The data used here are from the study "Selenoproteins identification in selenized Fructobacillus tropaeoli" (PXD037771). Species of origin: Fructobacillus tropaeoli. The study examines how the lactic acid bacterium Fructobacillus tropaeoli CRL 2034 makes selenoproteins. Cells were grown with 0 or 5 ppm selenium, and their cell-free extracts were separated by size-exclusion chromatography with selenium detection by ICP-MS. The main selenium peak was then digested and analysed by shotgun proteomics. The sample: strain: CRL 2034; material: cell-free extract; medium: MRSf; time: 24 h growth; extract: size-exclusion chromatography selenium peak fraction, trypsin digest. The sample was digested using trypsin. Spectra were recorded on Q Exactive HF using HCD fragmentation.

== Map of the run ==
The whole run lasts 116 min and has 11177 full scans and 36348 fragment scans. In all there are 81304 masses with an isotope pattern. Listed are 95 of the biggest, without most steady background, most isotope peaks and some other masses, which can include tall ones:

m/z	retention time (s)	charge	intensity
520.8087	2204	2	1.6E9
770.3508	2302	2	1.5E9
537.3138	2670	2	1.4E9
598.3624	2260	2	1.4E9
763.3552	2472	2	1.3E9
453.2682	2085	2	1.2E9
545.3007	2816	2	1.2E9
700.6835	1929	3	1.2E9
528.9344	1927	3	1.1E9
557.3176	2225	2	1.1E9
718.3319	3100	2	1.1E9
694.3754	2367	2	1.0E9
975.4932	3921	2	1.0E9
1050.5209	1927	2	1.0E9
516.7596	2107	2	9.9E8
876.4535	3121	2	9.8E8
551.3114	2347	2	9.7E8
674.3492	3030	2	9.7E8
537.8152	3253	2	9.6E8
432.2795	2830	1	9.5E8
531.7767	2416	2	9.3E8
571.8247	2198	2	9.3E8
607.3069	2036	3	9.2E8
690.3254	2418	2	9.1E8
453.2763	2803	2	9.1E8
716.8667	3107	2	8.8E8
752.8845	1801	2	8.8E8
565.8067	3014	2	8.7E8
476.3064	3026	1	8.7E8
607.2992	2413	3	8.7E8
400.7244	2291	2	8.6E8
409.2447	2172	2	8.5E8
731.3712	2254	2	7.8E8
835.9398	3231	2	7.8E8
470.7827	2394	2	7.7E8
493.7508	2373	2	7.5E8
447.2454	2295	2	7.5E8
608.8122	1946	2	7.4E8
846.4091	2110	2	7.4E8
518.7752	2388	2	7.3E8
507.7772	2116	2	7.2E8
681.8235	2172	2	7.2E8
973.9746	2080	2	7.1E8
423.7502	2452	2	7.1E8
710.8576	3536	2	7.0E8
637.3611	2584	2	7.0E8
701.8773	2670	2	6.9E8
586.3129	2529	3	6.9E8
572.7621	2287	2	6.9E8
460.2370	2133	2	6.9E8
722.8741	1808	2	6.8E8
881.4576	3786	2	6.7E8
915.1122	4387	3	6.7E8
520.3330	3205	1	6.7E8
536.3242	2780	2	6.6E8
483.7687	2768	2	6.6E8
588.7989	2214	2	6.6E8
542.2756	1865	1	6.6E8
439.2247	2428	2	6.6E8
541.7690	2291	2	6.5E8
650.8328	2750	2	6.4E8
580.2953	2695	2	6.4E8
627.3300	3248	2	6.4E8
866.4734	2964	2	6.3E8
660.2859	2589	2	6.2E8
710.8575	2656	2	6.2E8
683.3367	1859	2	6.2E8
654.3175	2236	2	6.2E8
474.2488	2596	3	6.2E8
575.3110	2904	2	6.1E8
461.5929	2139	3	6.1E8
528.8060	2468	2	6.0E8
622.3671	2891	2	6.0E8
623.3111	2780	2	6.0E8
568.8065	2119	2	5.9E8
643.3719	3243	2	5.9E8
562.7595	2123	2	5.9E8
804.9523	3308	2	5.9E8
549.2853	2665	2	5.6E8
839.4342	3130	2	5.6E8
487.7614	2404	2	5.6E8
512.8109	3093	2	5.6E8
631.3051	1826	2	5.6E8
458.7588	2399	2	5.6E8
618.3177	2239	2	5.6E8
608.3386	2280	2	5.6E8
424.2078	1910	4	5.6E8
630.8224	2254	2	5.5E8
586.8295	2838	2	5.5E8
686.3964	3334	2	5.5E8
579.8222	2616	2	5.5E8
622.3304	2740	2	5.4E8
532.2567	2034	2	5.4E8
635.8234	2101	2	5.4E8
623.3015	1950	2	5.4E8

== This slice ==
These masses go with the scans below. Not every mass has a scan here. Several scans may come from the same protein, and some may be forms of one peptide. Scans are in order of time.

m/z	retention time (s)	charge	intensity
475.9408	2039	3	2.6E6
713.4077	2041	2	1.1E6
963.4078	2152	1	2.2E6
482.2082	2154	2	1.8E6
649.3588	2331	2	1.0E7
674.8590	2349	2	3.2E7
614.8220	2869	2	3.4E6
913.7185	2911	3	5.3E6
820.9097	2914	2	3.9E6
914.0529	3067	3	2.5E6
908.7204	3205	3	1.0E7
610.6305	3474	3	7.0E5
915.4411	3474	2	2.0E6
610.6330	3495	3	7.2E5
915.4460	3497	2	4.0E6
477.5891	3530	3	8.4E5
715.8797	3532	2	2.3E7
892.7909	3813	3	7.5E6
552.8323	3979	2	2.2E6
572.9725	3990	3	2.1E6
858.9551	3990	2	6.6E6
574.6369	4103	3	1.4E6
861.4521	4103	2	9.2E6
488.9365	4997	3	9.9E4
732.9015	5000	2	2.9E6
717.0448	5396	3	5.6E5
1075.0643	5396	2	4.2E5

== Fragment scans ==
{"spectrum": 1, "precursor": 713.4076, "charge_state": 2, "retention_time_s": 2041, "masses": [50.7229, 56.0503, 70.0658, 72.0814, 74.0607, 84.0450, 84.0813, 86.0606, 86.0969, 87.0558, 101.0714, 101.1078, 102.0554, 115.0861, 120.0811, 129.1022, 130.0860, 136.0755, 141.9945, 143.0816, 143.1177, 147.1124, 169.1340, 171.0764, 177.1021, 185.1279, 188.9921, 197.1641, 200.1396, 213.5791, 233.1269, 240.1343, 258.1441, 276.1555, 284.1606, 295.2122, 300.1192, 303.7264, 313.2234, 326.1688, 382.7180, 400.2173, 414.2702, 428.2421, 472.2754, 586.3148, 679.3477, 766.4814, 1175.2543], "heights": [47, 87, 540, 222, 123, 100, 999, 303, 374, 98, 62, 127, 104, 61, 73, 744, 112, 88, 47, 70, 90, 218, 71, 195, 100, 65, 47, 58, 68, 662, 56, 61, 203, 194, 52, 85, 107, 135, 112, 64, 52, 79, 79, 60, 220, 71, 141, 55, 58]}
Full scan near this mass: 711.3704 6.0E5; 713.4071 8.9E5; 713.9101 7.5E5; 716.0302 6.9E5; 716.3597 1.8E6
Marked peaks: y1 +K (147.1124) | y2 +E (276.1555) | y4 +PV (472.2754) | y5 +N (586.3148) | b2 +KA (200.1396) | b3 +L (313.2234) | b4 +T (414.2702) | y1-18 (129.1022) | y1-17 (130.0860) | y2-18 (258.1441) | b3-18 (295.2122) | a1 (101.1078) | int PVE (326.1688) | int ALTN (400.2173) | immonium P (70.0658) | immonium V (72.0814) | immonium T (74.0607) | immonium E-18 (84.0450) | immonium K-17 (84.0813) | immonium L/I (86.0969) | immonium N (87.0558) | immonium Q (101.0714) | immonium E (102.0554)
Assignment: KALTNAIQNPVEK
Reliability: very high, 99%

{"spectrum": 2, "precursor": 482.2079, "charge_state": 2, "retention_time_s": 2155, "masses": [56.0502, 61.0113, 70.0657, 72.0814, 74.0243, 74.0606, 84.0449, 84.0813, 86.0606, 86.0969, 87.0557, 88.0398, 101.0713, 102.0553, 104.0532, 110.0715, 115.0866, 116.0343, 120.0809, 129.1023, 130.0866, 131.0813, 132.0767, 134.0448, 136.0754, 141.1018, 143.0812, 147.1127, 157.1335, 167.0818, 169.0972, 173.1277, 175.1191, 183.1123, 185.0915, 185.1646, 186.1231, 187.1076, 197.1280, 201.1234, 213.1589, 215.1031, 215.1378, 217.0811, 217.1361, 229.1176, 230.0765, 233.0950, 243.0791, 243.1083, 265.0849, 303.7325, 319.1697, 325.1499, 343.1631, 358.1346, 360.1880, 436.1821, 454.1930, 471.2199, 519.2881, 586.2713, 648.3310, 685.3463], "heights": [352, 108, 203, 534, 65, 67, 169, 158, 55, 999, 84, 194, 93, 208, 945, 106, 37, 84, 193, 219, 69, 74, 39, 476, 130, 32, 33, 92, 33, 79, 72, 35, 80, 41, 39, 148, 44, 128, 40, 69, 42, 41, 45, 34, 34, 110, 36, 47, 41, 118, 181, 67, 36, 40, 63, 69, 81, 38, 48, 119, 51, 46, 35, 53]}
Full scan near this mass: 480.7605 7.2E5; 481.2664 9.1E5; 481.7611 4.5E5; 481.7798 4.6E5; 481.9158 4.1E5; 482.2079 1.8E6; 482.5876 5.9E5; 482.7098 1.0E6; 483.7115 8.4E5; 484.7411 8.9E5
Marked peaks: y1 +D (134.0448) | y2 +M (265.0849) | b2 +LD (229.1176) | b3 +N (343.1631) | b4 +Q (471.2199) | y1-18 (116.0343) | b3-18 (325.1499) | b4-17 (454.1930) | a2 (201.1234) | int DN (230.0765) | int NQ (243.1083) | int DNQ (358.1346) | immonium V (72.0814) | immonium E-18 (84.0449) | immonium L/I (86.0969) | immonium N (87.0557) | immonium D (88.0398) | immonium Q (101.0713) | immonium E (102.0553) | immonium M (104.0532)
Assignment: LDNQVEMD
Reliability: high, 95%

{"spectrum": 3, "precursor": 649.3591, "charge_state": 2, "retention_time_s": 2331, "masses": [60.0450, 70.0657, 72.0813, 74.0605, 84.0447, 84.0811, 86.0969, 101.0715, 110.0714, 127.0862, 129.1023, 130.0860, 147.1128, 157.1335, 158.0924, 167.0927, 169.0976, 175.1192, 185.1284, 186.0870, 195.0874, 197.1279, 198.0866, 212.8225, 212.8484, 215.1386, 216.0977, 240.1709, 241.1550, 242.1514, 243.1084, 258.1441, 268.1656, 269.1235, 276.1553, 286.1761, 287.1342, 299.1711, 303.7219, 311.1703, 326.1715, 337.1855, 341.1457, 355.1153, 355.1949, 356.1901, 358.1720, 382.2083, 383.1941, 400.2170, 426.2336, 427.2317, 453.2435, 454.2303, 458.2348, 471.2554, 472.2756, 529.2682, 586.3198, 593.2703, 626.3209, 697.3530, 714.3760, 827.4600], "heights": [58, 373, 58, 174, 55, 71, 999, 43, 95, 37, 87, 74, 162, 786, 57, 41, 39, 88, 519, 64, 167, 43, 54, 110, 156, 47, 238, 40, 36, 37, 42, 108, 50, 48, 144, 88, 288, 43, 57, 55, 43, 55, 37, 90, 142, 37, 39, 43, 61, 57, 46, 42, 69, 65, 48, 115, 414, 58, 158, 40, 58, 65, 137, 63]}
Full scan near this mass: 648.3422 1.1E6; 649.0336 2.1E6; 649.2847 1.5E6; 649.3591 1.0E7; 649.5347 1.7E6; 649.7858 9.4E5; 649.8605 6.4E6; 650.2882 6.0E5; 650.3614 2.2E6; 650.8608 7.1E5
Compared with scan 1, the neutral mass is about 128.10 Da lighter. Recurring here: scan 1's y1, y2, y4 and y5. Moved by the same mass: that scan's b3 to 185.1284 (b2 here), b4 to 286.1761 (b3 here).
Marked peaks: y1 +K (147.1128) | y2 +E (276.1553) | y4 +PV (472.2756) | y5 +N (586.3198) | y6 +Q (714.3760) | y7 +I (827.4600) | b2 +AL (185.1284) | b3 +T (286.1761) | b4 +N (400.2170) | b5 +A (471.2554) | y1-18 (129.1023) | y1-17 (130.0860) | y2-18 (258.1441) | y6-17 (697.3530) | b3-18 (268.1656) | b4-18 (382.2083) | b4-17 (383.1941) | b5-18 (453.2435) | b5-17 (454.2303) | a2 (157.1335) | int NA-28 (158.0924) | int NA (186.0870) | int PV (197.1279) | int TN-18 (198.0866) | int LT (215.1386) | int TN (216.0977) | int IQ (242.1514) | int QN (243.1084) | int TNA-18 (269.1235) | int TNA (287.1342) | int NAI (299.1711) | int NPV (311.1703) | int PVE (326.1715) | int IQN (356.1901) | int NAIQ (427.2317) | immonium P (70.0657) | immonium V (72.0813) | immonium T (74.0605) | immonium E-18 (84.0447) | immonium K-17 (84.0811) | immonium L/I (86.0969) | immonium Q (101.0715)
Assignment: ALTNAIQNPVEK
Reliability: very high, 99%

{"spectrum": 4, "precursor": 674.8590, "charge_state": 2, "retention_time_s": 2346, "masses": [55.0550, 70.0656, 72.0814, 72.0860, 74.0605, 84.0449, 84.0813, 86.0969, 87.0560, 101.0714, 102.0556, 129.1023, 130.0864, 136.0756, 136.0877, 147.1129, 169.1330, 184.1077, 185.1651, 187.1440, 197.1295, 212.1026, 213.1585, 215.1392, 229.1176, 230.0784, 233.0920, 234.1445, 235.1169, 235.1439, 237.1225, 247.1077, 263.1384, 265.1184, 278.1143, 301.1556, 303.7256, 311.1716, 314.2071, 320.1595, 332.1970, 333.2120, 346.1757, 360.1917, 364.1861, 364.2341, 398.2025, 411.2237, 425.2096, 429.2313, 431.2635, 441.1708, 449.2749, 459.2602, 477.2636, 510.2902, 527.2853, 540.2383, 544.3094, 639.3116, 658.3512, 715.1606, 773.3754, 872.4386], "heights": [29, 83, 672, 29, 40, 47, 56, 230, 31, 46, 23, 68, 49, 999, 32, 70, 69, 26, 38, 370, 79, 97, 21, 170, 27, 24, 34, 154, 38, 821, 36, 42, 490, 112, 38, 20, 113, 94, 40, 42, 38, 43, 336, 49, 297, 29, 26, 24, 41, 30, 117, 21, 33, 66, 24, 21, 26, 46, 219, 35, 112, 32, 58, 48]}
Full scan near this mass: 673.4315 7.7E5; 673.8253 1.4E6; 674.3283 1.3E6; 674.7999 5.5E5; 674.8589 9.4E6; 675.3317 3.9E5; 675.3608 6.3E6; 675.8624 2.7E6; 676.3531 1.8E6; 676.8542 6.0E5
Marked peaks: y1 +K (147.1129) | y2 +S (234.1445) | y3 +V (333.2120) | y5 +PN (544.3094) | y6 +N (658.3512) | y7 +D (773.3754) | y8 +V (872.4386) | b2 +VY (263.1384) | b3 +T (364.1861) | b4 +I (477.2636) | y1-18 (129.1023) | y1-17 (130.0864) | y5-17 (527.2853) | b3-18 (346.1757) | b4-18 (459.2602) | a2 (235.1439) | a4 (449.2749) | int NP-28 (184.1077) | int IV-28 (185.1651) | int TI-28 (187.1440) | int TI-18 (197.1295) | int NP (212.1026) | int IV (213.1585) | int TI (215.1392) | int DN (230.0784) | int YT-28 (237.1225) | int YT-18 (247.1077) | int YT (265.1184) | int PNV (311.1716) | int TIV (314.2071) | int PNVS (398.2025) | int TIVD (429.2313) | int DNPN (441.1708) | immonium P (70.0656) | immonium V (72.0814) | immonium T (74.0605) | immonium K-17 (84.0813) | immonium L/I (86.0969) | immonium N (87.0560) | immonium Y (136.0756)
Assignment: VYTIVDNPNVSK
Reliability: very high, 99%

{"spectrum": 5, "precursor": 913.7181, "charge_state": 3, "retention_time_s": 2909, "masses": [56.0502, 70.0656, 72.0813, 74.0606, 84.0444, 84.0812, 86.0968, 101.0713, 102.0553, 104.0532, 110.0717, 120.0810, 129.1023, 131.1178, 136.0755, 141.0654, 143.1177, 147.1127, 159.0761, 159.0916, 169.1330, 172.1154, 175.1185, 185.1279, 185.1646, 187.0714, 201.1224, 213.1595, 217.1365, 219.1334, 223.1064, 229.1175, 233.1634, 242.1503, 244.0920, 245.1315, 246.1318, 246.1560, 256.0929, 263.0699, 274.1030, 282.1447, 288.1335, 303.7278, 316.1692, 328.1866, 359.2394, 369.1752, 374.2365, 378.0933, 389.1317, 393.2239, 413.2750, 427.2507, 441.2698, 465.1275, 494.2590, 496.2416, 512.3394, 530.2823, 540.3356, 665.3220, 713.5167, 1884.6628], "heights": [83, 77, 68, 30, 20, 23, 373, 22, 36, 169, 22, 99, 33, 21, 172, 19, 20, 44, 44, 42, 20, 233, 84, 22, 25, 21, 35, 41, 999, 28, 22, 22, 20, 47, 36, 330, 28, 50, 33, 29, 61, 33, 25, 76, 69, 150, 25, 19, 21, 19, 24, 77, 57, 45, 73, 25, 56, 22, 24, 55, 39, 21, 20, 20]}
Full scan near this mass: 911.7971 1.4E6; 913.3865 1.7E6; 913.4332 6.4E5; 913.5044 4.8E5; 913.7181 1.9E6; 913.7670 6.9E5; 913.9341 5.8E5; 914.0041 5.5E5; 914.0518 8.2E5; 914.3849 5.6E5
Marked peaks: y1 +R (175.1185) | y2 +A (246.1560) | y3 +F (393.2239) | y4 +H (530.2823) | b2 +MI (245.1315) | b3 +A (316.1692) | a2 (217.1365) | int AS-18 (141.0654) | int AS (159.0761) | int IA (185.1279) | int GE (187.0714) | int LS (201.1224) | int DQ (244.0920) | int ASD-18 (256.0929) | int DM[Oxidation] (263.0699) | int ASD (274.1030) | int DM[Oxidation]D (378.0933) | int SGED (389.1317) | int SDM[Oxidation]D (465.1275) | immonium T (74.0606) | immonium E-18 (84.0444) | immonium L/I (86.0968) | immonium Q (101.0713) | immonium E (102.0553) | immonium M (104.0532) | immonium H (110.0717) | immonium F (120.0810) | immonium Y (136.0755)
Assignment: MIASDM[Oxidation]DGTFLSGEDSYDQEHFAR isolated at M+1
Reliability: moderate, 75%
Competing matches: something else, very low, 25%

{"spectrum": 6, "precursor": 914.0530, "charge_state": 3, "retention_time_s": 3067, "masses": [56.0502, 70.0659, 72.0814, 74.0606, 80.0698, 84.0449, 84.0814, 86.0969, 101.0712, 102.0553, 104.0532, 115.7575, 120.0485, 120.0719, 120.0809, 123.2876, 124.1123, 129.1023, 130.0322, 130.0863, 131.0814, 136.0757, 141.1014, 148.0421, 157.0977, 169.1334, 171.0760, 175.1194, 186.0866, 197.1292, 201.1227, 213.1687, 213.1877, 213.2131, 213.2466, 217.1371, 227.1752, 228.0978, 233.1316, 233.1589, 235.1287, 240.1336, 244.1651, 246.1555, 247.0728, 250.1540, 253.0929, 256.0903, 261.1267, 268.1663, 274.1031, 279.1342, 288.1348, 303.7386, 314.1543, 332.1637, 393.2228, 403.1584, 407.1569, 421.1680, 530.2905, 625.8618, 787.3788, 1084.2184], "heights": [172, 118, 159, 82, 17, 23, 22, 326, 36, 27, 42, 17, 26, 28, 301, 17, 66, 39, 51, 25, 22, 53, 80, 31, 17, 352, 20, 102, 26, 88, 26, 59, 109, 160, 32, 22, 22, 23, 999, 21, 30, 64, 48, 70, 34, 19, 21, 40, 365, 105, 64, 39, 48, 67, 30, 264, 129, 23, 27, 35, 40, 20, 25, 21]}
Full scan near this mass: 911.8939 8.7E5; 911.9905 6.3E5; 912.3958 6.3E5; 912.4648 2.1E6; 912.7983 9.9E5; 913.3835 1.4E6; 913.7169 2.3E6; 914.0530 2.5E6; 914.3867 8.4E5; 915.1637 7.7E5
Marked peaks: y1 +R (175.1194) | y2 +A (246.1555) | y3 +F (393.2228) | y4 +H (530.2905) | y6 +QE (787.3788) | b2 +M[Oxidation]I (261.1267) | b3 +A (332.1637) | b2-64 (197.1292) | b3-64 (268.1663) | b3-18 (314.1543) | a1 (120.0485) | a2 (233.1316) | int LS (201.1227) | int DM (247.0728) | int ASD-18 (256.0903) | int ASD (274.1031) | int YDQ (407.1569) | immonium T (74.0606) | immonium E-18 (84.0449) | immonium L/I (86.0969) | immonium Q (101.0712) | immonium E (102.0553) | immonium M (104.0532) | immonium F (120.0809) | immonium Y (136.0757)
Assignment: M[Oxidation]IASDMDGTFLSGEDSYDQEHFAR isolated at M+2
Reliability: moderate, 80%
Competing matches: something else, very low, 20%

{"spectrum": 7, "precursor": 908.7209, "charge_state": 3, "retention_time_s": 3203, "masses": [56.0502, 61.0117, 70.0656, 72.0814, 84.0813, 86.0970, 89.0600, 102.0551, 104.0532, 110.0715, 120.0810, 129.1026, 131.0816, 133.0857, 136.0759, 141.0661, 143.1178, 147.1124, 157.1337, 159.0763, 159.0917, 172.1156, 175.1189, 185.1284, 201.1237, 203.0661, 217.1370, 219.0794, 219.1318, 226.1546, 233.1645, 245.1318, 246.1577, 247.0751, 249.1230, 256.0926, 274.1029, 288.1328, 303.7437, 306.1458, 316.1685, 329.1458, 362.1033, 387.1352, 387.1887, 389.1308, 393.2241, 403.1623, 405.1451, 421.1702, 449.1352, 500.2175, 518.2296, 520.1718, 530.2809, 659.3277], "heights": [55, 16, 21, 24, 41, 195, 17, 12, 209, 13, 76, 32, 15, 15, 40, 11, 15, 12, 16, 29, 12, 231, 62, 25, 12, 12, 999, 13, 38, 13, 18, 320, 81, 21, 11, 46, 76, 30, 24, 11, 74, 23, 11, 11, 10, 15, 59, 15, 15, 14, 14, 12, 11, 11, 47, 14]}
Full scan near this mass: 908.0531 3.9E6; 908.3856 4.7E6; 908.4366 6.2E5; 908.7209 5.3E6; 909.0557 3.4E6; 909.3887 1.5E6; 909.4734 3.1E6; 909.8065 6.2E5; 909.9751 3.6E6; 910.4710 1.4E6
Marked peaks: y1 +R (175.1189) | y2 +A (246.1577) | y3 +F (393.2241) | y4 +H (530.2809) | y5 +E (659.3277) | b2 +MI (245.1318) | b3 +A (316.1685) | b5 +SD (518.2296) | b5-18 (500.2175) | a2 (217.1370) | int AS-28 (131.0816) | int AS-18 (141.0661) | int IA-28 (157.1337) | int AS (159.0763) | int IA (185.1284) | int LS (201.1237) | int SD (203.0661) | int DM-28 (219.0794) | int DM (247.0751) | int TF (249.1230) | int ASD-18 (256.0926) | int ASD (274.1029) | int GTF-18 (288.1328) | int GTF (306.1458) | int DMD (362.1033) | int IASD (387.1887) | int SGED (389.1308) | int ASDM (405.1451) | int DGTF (421.1702) | int SDMD (449.1352) | immonium L/I (86.0970) | immonium E (102.0551) | immonium M (104.0532) | immonium H (110.0715) | immonium F (120.0810) | immonium Y (136.0759)
Assignment: MIASDMDGTFLSGEDSYDQEHFAR isolated at M+2
Reliability: high, 90%

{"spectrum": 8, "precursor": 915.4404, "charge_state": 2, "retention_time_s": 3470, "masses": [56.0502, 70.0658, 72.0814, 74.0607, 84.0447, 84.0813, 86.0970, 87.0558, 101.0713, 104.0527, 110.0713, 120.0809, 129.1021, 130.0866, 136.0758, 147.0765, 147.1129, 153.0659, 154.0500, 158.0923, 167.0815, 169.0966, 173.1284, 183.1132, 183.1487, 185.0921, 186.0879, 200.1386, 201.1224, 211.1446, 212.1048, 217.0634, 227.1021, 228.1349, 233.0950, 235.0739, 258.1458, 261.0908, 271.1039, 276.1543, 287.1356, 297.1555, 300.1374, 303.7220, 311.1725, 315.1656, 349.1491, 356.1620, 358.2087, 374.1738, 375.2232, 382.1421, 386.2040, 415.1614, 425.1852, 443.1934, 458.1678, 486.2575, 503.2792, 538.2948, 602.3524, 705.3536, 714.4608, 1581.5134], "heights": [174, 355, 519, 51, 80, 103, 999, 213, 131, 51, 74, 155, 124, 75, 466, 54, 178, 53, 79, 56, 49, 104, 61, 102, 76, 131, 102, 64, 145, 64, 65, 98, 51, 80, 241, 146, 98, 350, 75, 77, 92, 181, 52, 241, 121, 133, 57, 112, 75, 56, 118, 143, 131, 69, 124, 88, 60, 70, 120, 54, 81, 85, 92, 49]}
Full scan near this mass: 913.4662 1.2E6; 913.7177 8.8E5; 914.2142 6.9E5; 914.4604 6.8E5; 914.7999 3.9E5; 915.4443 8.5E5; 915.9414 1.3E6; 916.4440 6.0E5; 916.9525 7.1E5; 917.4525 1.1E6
Marked peaks: y1 +K (147.1129) | y2 +E (276.1543) | y3 +V (375.2232) | y4 +Q (503.2792) | y5 +V (602.3524) | y9^2+ (538.2948) | b2 +EM (261.0908) | b3 +L (374.1738) | y1-18 (129.1021) | y1-17 (130.0866) | y2-18 (258.1458) | y4-17 (486.2575) | b3-18 (356.1620) | b4-18 (443.1934) | a2 (233.0950) | int LS-28 (173.1284) | int LS-18 (183.1132) | int VQ-28 (200.1386) | int LS (201.1224) | int PN (212.1048) | int SM[Oxidation]-18 (217.0634) | int VQ (228.1349) | int SM[Oxidation] (235.0739) | int PNV (311.1725) | int SM[Oxidation]F (382.1421) | immonium P (70.0658) | immonium V (72.0814) | immonium E-18 (84.0447) | immonium K-17 (84.0813) | immonium L/I (86.0970) | immonium N (87.0558) | immonium Q (101.0713) | immonium M (104.0527) | immonium F (120.0809) | immonium Y (136.0758)
Assignment: EMLSM[Oxidation]FYPNVVQVEK
Reliability: very high, 99%

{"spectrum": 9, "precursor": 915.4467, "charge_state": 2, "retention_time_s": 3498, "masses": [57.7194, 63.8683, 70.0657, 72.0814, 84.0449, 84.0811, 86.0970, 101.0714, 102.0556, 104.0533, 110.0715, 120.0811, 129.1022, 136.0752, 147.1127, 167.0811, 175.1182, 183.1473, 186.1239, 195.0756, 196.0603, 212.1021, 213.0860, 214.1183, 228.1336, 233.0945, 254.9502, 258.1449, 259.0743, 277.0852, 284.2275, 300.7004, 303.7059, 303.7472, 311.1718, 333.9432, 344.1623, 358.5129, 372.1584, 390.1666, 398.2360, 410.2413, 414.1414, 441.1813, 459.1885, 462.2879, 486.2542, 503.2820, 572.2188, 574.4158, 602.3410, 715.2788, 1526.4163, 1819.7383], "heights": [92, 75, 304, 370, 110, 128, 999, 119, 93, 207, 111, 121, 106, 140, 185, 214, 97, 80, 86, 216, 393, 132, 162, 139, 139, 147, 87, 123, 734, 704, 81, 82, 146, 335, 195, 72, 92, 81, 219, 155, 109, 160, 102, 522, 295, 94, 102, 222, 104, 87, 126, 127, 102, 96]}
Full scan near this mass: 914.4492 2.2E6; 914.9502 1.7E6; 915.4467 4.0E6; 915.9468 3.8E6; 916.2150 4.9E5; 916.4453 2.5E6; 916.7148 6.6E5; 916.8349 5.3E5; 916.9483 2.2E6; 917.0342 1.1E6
Marked peaks: y1 +K (147.1127) | y4 +QVE (503.2820) | b2 +EM[Oxidation] (277.0852) | b3 +L (390.1666) | y1-18 (129.1022) | y2-18 (258.1449) | y4-17 (486.2542) | b2-64 (213.0860) | b2-18 (259.0743) | b3-18 (372.1584) | b4-18 (459.1885) | a1 (102.0556) | int NV-28 (186.1239) | int PN (212.1021) | int NV (214.1183) | int VQ (228.1336) | int PNV (311.1718) | int PNVV (410.2413) | immonium P (70.0657) | immonium V (72.0814) | immonium E-18 (84.0449) | immonium K-17 (84.0811) | immonium L/I (86.0970) | immonium Q (101.0714) | immonium M (104.0533) | immonium F (120.0811) | immonium Y (136.0752)
Assignment: EM[Oxidation]LSMFYPNVVQVEK
Reliability: high, 90%

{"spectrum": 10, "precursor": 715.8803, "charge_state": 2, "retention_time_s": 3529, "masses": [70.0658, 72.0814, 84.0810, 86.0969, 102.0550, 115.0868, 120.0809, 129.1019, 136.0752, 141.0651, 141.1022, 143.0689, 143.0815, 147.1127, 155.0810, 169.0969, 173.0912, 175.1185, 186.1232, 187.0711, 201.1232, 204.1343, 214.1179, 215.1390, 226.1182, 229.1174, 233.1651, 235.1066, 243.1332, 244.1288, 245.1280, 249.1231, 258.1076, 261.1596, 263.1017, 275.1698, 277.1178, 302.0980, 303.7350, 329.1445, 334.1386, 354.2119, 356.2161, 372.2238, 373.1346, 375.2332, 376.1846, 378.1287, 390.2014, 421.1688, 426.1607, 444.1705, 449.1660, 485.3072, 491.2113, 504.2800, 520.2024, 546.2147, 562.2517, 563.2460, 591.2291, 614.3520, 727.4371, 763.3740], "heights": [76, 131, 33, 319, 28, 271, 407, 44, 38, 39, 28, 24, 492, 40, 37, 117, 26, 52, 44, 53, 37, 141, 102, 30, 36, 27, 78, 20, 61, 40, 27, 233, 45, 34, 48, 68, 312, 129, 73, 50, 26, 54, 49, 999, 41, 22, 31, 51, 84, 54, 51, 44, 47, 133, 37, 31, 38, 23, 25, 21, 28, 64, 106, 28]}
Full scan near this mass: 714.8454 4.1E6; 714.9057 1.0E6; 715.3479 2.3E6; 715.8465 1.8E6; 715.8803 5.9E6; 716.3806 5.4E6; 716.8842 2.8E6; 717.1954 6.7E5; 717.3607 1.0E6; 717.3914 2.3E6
Marked peaks: y1 +K (147.1127) | y2 +G (204.1343) | y3 +A (275.1698) | y4 +P (372.2238) | y5 +I (485.3072) | y6 +E (614.3520) | y7 +L (727.4371) | b2 +AA (143.0815) | b3 +A (214.1179) | b4 +D (329.1445) | b5 +D (444.1705) | y1-18 (129.1019) | y4-18 (354.2119) | b5-18 (426.1607) | a2 (115.0868) | a3 (186.1232) | int PA-28 (141.1022) | int PA (169.0969) | int AD (187.0711) | int LE-28 (215.1390) | int PAG (226.1182) | int FI-28 (233.1651) | int DF-28 (235.1066) | int LE (243.1332) | int AAD (258.1076) | int FI (261.1596) | int DF (263.1017) | int ADD (302.0980) | int ILE (356.2161) | int AADD (373.1346) | int DFI (376.1846) | int DDF (378.1287) | int ADDF (449.1660) | int DDFI (491.2113) | immonium P (70.0658) | immonium K-17 (84.0810) | immonium L/I (86.0969) | immonium E (102.0550) | immonium F (120.0809)
Assignment: AAADDFILEIPAGK
Reliability: very high, 99%
Apparently also in the isolation window: FELFEMQETVR/2 at m/z 714.84, with y1 (175.1185) | b2 (277.1178) | y3 (375.2332) | b3 (390.2014) | y4 (504.2800) | y6 (763.3740)

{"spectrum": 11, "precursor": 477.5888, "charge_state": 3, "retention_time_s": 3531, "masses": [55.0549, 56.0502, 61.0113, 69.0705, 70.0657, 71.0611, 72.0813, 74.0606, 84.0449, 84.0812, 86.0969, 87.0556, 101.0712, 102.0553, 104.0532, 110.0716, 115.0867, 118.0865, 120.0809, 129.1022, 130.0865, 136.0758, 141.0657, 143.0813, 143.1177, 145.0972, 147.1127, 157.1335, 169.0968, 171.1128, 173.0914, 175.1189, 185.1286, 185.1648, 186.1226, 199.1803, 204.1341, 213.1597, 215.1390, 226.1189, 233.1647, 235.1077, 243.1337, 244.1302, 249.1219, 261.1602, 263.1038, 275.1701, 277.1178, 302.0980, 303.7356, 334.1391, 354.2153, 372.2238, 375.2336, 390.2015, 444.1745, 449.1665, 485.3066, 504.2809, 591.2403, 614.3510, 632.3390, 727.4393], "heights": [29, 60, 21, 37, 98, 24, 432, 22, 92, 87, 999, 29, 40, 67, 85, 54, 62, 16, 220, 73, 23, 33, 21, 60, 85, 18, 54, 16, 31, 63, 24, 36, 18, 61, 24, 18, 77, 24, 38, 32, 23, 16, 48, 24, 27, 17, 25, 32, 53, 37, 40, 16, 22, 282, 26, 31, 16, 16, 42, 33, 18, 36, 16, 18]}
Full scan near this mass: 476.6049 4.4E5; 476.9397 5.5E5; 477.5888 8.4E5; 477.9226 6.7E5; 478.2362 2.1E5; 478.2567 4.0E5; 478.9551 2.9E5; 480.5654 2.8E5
Same neutral mass as scan 10, at another charge and at about the same time. Recurring here: scan 10's b5, y1, y2, y3, y4, y5, y6 and y7.
Marked peaks: y1 +K (147.1127) | y1^2+ (74.0606) | y2 +G (204.1341) | y3 +A (275.1701) | y4 +P (372.2238) | y5 +I (485.3066) | y6 +E (614.3510) | y7 +L (727.4393) | b2 +AA (143.0813) | b5 +ADD (444.1745) | b6 +F (591.2403) | y1-18 (129.1022) | y1-17 (130.0865) | y4-18 (354.2153) | a2 (115.0867) | a3 (186.1226) | int PA (169.0968) | int LE-28 (215.1390) | int PAG (226.1189) | int FI-28 (233.1647) | int DF-28 (235.1077) | int LE (243.1337) | int FI (261.1602) | int DF (263.1038) | int ADD (302.0980) | int ADDF (449.1665) | immonium P (70.0657) | immonium E-18 (84.0449) | immonium K-17 (84.0812) | immonium L/I (86.0969) | immonium E (102.0553) | immonium F (120.0809)
Assignment: AAADDFILEIPAGK
Reliability: very high, 99%

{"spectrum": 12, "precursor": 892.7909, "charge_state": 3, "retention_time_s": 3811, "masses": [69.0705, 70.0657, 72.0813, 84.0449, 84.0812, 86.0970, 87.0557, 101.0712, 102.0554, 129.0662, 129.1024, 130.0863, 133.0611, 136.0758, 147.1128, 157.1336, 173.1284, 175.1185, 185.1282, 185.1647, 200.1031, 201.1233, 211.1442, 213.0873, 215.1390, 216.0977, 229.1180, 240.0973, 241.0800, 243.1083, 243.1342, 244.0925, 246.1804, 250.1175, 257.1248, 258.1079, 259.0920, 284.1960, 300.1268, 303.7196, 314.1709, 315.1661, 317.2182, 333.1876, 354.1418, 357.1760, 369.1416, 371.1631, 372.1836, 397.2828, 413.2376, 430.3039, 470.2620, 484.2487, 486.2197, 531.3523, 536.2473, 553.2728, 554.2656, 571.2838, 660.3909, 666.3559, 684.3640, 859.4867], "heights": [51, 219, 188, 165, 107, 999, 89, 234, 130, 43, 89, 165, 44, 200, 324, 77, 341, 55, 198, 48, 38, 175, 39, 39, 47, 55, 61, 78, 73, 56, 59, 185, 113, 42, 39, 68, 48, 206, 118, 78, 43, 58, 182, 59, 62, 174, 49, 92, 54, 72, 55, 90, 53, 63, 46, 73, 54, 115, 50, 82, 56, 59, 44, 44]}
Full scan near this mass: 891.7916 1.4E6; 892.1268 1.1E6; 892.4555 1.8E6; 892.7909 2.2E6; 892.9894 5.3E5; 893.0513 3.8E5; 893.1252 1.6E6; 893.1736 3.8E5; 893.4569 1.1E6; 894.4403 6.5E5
Marked peaks: y1 +K (147.1128) | y2 +V (246.1804) | y3 +A (317.2182) | y4 +L (430.3039) | y5 +T (531.3523) | y6 +E (660.3909) | y8 +AQ (859.4867) | b2 +SI (201.1233) | b3 +N (315.1661) | b4 +G (372.1836) | b6 +QA (571.2838) | b7 +I (684.3640) | y1-18 (129.1024) | y1-17 (130.0863) | b6-18 (553.2728) | b7-18 (666.3559) | a2 (173.1284) | int AI-28 (157.1336) | int AI (185.1282) | int QA (200.1031) | int TL (215.1390) | int DQ-28 (216.0977) | int ID (229.1180) | int EQ-18 (240.0973) | int EE-18 (241.0800) | int QN (243.1083) | int IE (243.1342) | int DQ (244.0925) | int GQA (257.1248) | int EQ (258.1079) | int EE (259.0920) | int LAV (284.1960) | int IDQ (357.1760) | int AIID (413.2376) | int IIDQ (470.2620) | int DQIE (486.2197) | immonium V (72.0813) | immonium E-18 (84.0449) | immonium K-17 (84.0812) | immonium L/I (86.0970) | immonium N (87.0557) | immonium Q (101.0712) | immonium E (102.0554) | immonium Y (136.0758)
Assignment: SINGQAIIDQIEEQNYAQETLAVK isolated at M+1
Reliability: very high, 98%

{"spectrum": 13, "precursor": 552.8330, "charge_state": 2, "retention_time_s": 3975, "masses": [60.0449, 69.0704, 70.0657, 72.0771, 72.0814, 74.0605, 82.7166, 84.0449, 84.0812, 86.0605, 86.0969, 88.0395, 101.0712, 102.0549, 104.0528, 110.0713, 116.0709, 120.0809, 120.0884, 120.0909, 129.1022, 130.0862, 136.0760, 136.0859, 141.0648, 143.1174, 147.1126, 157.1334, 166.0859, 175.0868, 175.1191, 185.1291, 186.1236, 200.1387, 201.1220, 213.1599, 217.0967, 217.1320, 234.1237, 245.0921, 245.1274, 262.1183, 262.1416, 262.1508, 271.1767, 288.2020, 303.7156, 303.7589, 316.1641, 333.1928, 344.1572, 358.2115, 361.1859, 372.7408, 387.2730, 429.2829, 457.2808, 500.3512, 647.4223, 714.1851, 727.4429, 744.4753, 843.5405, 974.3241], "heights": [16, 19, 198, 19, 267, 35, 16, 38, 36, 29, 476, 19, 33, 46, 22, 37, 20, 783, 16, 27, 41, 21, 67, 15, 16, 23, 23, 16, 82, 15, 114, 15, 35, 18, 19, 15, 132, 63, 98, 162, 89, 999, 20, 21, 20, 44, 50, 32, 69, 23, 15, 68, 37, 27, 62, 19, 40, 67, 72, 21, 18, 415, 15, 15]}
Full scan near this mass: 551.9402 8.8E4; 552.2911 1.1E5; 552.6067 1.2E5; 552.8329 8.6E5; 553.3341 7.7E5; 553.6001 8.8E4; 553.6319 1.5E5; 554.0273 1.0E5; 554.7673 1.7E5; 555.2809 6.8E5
Marked peaks: y1 +R (175.1191) | y2 +L (288.2020) | y3 +V (387.2730) | y4 +I (500.3512) | y5 +F (647.4223) | y6 +P (744.4753) | y6^2+ (372.7408) | y7 +V (843.5405) | b2 +FN (262.1183) | b3 +V (361.1859) | y2-17 (271.1767) | y6-17 (727.4429) | b2-17 (245.0921) | b3-17 (344.1572) | a2 (234.1237) | a3 (333.1928) | int IV (213.1599) | int PF-28 (217.1320) | int PF (245.1274) | int PFI (358.2115) | int VPFI (457.2808) | immonium P (70.0657) | immonium V (72.0814) | immonium L/I (86.0969) | immonium F (120.0809)
Assignment: FNVPFIVLR
Reliability: very high, 99%

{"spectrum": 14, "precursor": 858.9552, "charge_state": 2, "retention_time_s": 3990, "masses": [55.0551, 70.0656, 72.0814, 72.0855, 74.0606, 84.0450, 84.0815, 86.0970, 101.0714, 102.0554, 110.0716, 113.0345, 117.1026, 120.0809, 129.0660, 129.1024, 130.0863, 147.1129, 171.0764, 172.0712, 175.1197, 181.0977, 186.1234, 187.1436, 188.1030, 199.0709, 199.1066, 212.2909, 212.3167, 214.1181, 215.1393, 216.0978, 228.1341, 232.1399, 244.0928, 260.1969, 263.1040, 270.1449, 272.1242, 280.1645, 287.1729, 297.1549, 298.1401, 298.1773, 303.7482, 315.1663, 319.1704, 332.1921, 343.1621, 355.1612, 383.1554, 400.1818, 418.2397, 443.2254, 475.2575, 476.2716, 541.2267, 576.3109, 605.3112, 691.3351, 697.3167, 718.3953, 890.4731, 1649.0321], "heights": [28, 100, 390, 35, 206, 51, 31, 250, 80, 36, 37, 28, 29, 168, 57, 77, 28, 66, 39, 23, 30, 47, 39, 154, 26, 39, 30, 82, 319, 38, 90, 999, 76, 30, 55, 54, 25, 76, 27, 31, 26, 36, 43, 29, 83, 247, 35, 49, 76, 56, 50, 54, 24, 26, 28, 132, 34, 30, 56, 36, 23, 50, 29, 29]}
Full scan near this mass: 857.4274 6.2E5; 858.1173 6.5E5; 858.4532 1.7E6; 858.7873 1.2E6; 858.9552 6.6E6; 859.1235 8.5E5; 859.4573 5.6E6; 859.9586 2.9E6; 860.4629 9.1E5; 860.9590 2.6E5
Marked peaks: y1 +K (147.1129) | y2 +L (260.1969) | y4 +SE (476.2716) | y5 +E (605.3112) | y6 +I (718.3953) | b2 +TN (216.0978) | b3 +V (315.1663) | b4 +Q (443.2254) | y1-18 (129.1024) | y1-17 (130.0863) | b2-17 (199.0709) | b3-18 (297.1549) | b3-17 (298.1401) | b5-17 (541.2267) | b7-17 (697.3167) | a1 (74.0606) | a2 (188.1030) | a3 (287.1729) | int NV-28 (186.1234) | int NV (214.1181) | int VQ (228.1341) | int QD (244.0928) | int DGV (272.1242) | int VQD (343.1621) | int VQDG (400.1818) | immonium V (72.0814) | immonium E-18 (84.0450) | immonium K-17 (84.0815) | immonium L/I (86.0970) | immonium Q (101.0714) | immonium E (102.0554)
Assignment: TNVQDGVLATIESELK
Reliability: very high, 99%
Apparently also in the isolation window: TIFIAQHGLPTVVFDEIDTGVSGR/3 at m/z 858.12, with y1 (175.1197) | b2 (215.1393) | y2 (232.1399) | y3 (319.1704) | y4 (418.2397) | y6 (576.3109) | y7 (691.3351)

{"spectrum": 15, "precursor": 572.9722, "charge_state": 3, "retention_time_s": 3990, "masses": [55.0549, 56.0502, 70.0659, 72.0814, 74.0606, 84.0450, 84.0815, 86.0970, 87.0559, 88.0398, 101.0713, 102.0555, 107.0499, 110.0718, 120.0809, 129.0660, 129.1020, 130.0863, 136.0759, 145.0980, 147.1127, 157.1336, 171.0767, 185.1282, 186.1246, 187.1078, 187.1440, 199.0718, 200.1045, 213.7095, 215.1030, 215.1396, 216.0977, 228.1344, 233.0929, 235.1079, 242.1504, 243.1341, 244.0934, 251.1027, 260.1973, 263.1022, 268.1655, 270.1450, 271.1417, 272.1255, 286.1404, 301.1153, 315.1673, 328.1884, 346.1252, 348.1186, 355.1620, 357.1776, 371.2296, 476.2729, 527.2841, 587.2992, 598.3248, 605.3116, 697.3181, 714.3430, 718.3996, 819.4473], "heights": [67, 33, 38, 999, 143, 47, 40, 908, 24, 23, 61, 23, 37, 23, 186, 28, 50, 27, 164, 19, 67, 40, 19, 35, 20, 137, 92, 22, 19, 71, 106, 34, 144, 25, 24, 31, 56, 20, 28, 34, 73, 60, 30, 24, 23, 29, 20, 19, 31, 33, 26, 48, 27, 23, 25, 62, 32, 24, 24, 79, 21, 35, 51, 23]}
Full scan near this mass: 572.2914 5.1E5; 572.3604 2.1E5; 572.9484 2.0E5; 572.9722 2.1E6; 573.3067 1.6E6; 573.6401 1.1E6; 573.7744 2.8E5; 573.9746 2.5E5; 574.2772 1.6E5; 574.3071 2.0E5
The same neutral mass as scan 14, in a different charge state and at about the same time. Recurring here: scan 14's b2, b3, y1, y2, y4, y5 and y6.
Marked peaks: y1 +K (147.1127) | y1^2+ (74.0606) | y2 +L (260.1973) | y4 +SE (476.2729) | y5 +E (605.3116) | y6 +I (718.3996) | y7 +T (819.4473) | b2 +TN (216.0977) | b3 +V (315.1673) | b7 (714.3430) | y1-18 (129.1020) | y1-17 (130.0863) | y3-18 (371.2296) | y5-18 (587.2992) | b2-17 (199.0718) | b7-17 (697.3181) | int LA-28 (157.1336) | int LA (185.1282) | int TI-28 (187.1440) | int TI (215.1396) | int VQ (228.1344) | int IE (243.1341) | int QD (244.0934) | int DGV (272.1255) | int QDG (301.1153) | int ESE (346.1252) | immonium V (72.0814) | immonium E-18 (84.0450) | immonium K-17 (84.0815) | immonium L/I (86.0970) | immonium N (87.0559) | immonium D (88.0398) | immonium Q (101.0713) | immonium E (102.0555)
Assignment: TNVQDGVLATIESELK
Reliability: very high, 99%

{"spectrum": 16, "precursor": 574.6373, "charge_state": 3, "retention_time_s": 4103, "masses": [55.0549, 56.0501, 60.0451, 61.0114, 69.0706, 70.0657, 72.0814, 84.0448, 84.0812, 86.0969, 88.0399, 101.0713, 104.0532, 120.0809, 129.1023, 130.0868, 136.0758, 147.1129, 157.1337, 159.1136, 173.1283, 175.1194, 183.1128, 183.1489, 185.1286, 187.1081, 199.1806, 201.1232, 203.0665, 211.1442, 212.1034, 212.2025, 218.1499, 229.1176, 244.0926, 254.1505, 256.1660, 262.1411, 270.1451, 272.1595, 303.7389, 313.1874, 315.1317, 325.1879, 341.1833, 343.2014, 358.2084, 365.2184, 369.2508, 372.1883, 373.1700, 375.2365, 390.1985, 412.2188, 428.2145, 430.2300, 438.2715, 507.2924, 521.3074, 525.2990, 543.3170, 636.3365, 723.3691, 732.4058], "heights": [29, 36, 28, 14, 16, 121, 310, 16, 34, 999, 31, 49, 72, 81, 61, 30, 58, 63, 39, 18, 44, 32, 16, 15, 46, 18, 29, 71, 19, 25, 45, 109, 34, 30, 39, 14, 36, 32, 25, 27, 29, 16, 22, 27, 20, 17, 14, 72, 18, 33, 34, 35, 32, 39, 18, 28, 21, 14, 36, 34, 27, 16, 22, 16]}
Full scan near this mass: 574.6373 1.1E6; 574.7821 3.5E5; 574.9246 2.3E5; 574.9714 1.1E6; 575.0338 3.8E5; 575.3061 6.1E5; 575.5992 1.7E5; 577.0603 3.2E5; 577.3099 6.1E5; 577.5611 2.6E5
Marked peaks: y1 +K (147.1129) | y2 +A (218.1499) | y3 +F (365.2184) | y3^2+ (183.1128) | y5 +GV (521.3074) | y6 +D (636.3365) | y7 +S (723.3691) | b2 +LS (201.1232) | b6 (543.3170) | y1-18 (129.1023) | y1-17 (130.0868) | b3-18 (270.1451) | b6-18 (525.2990) | a2 (173.1283) | int LA-28 (157.1337) | int LA (185.1286) | int DS (203.0665) | int LD (229.1176) | int SLA-18 (254.1505) | int LAA (256.1660) | int SLA (272.1595) | int LAAL (369.2508) | immonium S (60.0451) | immonium V (72.0814) | immonium K-17 (84.0812) | immonium L/I (86.0969) | immonium D (88.0399) | immonium F (120.0809)
Assignment: LSSLAALLDDSDGVFAK
Reliability: very high, 99%

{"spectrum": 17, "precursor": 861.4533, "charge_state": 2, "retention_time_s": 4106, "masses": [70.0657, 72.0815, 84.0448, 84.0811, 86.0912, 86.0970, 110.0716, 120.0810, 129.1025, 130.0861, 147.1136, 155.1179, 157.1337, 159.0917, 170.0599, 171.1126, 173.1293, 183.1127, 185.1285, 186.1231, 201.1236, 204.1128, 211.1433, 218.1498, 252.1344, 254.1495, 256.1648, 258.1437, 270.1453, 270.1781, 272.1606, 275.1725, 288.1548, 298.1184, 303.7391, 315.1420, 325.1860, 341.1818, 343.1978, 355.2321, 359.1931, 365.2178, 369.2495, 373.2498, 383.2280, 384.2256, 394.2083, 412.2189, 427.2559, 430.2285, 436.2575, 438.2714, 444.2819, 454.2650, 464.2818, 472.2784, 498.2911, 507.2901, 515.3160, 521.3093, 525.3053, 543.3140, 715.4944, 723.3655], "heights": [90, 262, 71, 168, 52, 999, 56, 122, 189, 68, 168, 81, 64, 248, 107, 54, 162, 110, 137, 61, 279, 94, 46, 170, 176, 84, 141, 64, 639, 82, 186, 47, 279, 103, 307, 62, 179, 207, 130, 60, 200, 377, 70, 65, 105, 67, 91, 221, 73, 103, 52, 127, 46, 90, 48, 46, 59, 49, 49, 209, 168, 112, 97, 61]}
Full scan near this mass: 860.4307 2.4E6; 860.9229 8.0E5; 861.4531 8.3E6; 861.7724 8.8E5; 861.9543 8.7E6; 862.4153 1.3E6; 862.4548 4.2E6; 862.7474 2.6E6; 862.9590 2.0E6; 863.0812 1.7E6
Same neutral mass as scan 16, at another charge and at about the same time. The peaks in common include that scan's b2, b6, y1, y2, y3, y5 and y7.
Marked peaks: y1 +K (147.1136) | y2 +A (218.1498) | y3 +F (365.2178) | y4 +V (464.2818) | y5 +G (521.3093) | y7 +SD (723.3655) | b2 +LS (201.1236) | b3 +S (288.1548) | b5 +LA (472.2784) | b6 +A (543.3140) | y1-18 (129.1025) | y1-17 (130.0861) | b2-18 (183.1127) | b3-18 (270.1453) | b4-18 (383.2280) | b5-18 (454.2650) | b6-18 (525.3053) | a2 (173.1293) | a5 (444.2819) | a6 (515.3160) | int LA-28 (157.1337) | int LA (185.1285) | int SLA-18 (254.1495) | int LAA (256.1648) | int SLA (272.1606) | int SLAA (343.1978) | int SSLA (359.1931) | int LAAL (369.2495) | immonium V (72.0815) | immonium K-17 (84.0811) | immonium L/I (86.0970) | immonium F (120.0810)
Assignment: LSSLAALLDDSDGVFAK
Reliability: very high, 99%

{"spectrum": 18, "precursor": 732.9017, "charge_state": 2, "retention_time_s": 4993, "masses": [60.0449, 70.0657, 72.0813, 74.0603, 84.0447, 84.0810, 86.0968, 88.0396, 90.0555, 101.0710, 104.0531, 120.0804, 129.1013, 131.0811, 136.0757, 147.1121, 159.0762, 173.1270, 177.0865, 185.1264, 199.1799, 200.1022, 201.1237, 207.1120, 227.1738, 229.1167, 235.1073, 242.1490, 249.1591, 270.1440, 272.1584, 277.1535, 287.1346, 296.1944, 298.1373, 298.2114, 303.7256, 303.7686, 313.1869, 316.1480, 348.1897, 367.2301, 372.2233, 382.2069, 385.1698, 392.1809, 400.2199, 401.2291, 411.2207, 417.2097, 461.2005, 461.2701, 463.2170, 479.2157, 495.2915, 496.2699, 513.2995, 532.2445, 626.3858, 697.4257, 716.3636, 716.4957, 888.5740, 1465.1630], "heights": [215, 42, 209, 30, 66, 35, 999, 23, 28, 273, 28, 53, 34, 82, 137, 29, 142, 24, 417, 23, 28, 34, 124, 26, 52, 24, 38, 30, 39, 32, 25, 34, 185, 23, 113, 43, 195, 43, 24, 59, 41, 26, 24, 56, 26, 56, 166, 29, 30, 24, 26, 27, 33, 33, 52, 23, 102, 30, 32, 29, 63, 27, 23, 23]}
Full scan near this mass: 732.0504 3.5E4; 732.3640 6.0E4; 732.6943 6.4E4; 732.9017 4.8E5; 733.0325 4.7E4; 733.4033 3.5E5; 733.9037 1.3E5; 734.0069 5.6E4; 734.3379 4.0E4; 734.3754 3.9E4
Marked peaks: y1 +A (90.0555) | y2 +S (177.0865) | b2 +SA (159.0762) | b3 +Q (287.1346) | b4 +L (400.2199) | b5 +L (513.2995) | b6 +L (626.3858) | b7 +A (697.4257) | y3-18 (272.1584) | b4-18 (382.2069) | b5-18 (495.2915) | b5-17 (496.2699) | a1 (60.0449) | a2 (131.0811) | a4 (372.2233) | int SL-28 (173.1270) | int LA (185.1264) | int LL-28 (199.1799) | int AQ (200.1022) | int SL (201.1237) | int AY-28 (207.1120) | int LL (227.1738) | int LD (229.1167) | int AY (235.1073) | int QL (242.1490) | int YL-28 (249.1591) | int YL (277.1535) | int LDS-18 (298.1373) | int LLA (298.2114) | int AQL (313.1869) | int LDS (316.1480) | int LAY (348.1897) | int YLD (392.1809) | int AYLD (463.2170) | int YLDS (479.2157) | immonium Q-17 (84.0447) | immonium L/I (86.0968) | immonium D (88.0396) | immonium Q (101.0710) | immonium Y (136.0757)
Assignment: SAQLLLAYLDSLSA
Reliability: very high, 99%

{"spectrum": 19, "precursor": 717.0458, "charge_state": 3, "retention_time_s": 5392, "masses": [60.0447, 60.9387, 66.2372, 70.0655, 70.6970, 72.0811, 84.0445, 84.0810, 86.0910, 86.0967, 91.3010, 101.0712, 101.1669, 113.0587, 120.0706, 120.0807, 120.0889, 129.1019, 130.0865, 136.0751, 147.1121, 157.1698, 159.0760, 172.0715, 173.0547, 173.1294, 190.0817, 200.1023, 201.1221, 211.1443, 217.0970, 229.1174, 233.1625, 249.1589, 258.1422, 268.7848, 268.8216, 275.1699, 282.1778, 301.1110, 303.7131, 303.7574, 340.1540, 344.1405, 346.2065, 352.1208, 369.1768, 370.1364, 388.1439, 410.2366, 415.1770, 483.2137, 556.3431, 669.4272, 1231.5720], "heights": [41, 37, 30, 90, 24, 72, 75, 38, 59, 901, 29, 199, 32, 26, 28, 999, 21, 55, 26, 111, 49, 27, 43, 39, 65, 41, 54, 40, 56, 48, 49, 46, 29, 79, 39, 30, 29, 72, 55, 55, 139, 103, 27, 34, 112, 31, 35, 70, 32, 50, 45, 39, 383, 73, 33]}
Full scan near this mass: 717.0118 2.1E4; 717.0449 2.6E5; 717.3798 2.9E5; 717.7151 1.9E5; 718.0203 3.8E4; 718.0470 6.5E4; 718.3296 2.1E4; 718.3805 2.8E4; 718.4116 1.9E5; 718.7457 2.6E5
Marked peaks: y1 +K (147.1121) | y2 +Q (275.1699) | y3 +A (346.2065) | y5 +PL (556.3431) | y6 +L (669.4272) | b2 +DG (173.0547) | b3 +Q (301.1110) | b4 +S (388.1439) | y1-18 (129.1019) | y1-17 (130.0865) | y2-17 (258.1422) | b4-18 (370.1364) | b5-18 (483.2137) | int SA (159.0760) | int SI-28 (173.1294) | int AQ (200.1023) | int SI (201.1221) | int LP (211.1443) | int ID (229.1174) | int PLA (282.1778) | int DLD (344.1405) | int PLAQ (410.2366) | int DLDA (415.1770) | immonium S (60.0447) | immonium P (70.0655) | immonium Q-17 (84.0445) | immonium K-17 (84.0810) | immonium L/I (86.0967) | immonium Q (101.0712) | immonium F (120.0807)
Assignment: DGQSIDLDALFSAFLPLAQK
Reliability: high, 90%

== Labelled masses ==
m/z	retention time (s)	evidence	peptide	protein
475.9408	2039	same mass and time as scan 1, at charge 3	KALTNAIQNPVEK	adenosylhomocysteine nucleosidase (A0ABN9YSR1)
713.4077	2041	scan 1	KALTNAIQNPVEK	adenosylhomocysteine nucleosidase (A0ABN9YSR1)
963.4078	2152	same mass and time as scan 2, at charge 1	LDNQVEMD	Hydroxymethylpyrimidine pyrophosphatase and other HAD family phosphatases (Cof) (A0ABN9YQZ8)
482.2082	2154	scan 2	LDNQVEMD	Hydroxymethylpyrimidine pyrophosphatase and other HAD family phosphatases (Cof) (A0ABN9YQZ8)
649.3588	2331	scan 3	ALTNAIQNPVEK	adenosylhomocysteine nucleosidase (A0ABN9YSR1)
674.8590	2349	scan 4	VYTIVDNPNVSK	Uncharacterized protein (A0ABM9MQZ7)
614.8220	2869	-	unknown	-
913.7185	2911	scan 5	MIASDM[Oxidation]DGTFLSGEDSYDQEHFAR isolated at M+1 (uncertain)	Hydroxymethylpyrimidine pyrophosphatase and other HAD family phosphatases (Cof) (A0ABN9YQZ8), if the peptide is right
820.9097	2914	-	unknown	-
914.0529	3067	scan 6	M[Oxidation]IASDMDGTFLSGEDSYDQEHFAR isolated at M+2 (uncertain)	Hydroxymethylpyrimidine pyrophosphatase and other HAD family phosphatases (Cof) (A0ABN9YQZ8), if the peptide is right
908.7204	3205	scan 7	MIASDMDGTFLSGEDSYDQEHFAR isolated at M+2	Hydroxymethylpyrimidine pyrophosphatase and other HAD family phosphatases (Cof) (A0ABN9YQZ8)
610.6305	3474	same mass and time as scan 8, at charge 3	EMLSM[Oxidation]FYPNVVQVEK	Hydroxymethylpyrimidine pyrophosphatase and other HAD family phosphatases (Cof) (A0ABN9YQZ8)
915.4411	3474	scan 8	EMLSM[Oxidation]FYPNVVQVEK	Hydroxymethylpyrimidine pyrophosphatase and other HAD family phosphatases (Cof) (A0ABN9YQZ8)
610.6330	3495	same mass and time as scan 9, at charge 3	EM[Oxidation]LSMFYPNVVQVEK	Hydroxymethylpyrimidine pyrophosphatase and other HAD family phosphatases (Cof) (A0ABN9YQZ8)
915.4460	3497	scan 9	EM[Oxidation]LSMFYPNVVQVEK	Hydroxymethylpyrimidine pyrophosphatase and other HAD family phosphatases (Cof) (A0ABN9YQZ8)
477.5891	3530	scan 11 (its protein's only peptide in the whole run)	AAADDFILEIPAGK	NUDIX family (MutT) (A0ABN9YP03) (rests on one peptide)
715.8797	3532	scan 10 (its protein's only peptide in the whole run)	AAADDFILEIPAGK	NUDIX family (MutT) (A0ABN9YP03) (rests on one peptide)
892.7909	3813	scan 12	SINGQAIIDQIEEQNYAQETLAVK isolated at M+1	Uncharacterized protein (A0ABM9MQZ7)
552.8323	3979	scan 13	FNVPFIVLR	adenosylhomocysteine nucleosidase (A0ABN9YSR1)
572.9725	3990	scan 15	TNVQDGVLATIESELK	Hydroxymethylpyrimidine pyrophosphatase and other HAD family phosphatases (Cof) (A0ABN9YQZ8)
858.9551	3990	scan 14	TNVQDGVLATIESELK	Hydroxymethylpyrimidine pyrophosphatase and other HAD family phosphatases (Cof) (A0ABN9YQZ8)
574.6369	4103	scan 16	LSSLAALLDDSDGVFAK	Uncharacterized protein (A0ABM9MQZ7)
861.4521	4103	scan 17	LSSLAALLDDSDGVFAK	Uncharacterized protein (A0ABM9MQZ7)
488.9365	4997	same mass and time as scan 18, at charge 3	SAQLLLAYLDSLSA	adenosylhomocysteine nucleosidase (A0ABN9YSR1)
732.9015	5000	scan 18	SAQLLLAYLDSLSA	adenosylhomocysteine nucleosidase (A0ABN9YSR1)
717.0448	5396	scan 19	DGQSIDLDALFSAFLPLAQK	Uncharacterized protein (A0ABM9MQZ7)
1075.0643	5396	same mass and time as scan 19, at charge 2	DGQSIDLDALFSAFLPLAQK	Uncharacterized protein (A0ABM9MQZ7)

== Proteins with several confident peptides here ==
- Scans 1, 3, 13 and 18: 4 peptides of adenosylhomocysteine nucleosidase (R53137_KAKDMLNK_00565, A0ABN9YSR1). These scans cover residues 14-26, 179-187 and 212-225 of its 225 residues.
- Scans 2, 7, 8, 9, 14 and 15: 4 peptides of Hydroxymethylpyrimidine pyrophosphatase and other HAD family phosphatases (Cof) (R53137_KAKDMLNK_00750, A0ABN9YQZ8). These scans cover residues 5-28, 132-146 and 258-281 of its 281 residues. Scans 5 and 6 may belong here too.
- Scans 4, 12, 16, 17 and 19: 4 peptides of Uncharacterized protein (R53137_KAKDMLNK_00438, A0ABM9MQZ7). These scans cover residues 2-45, 97-108 and 116-132 of its 172 residues.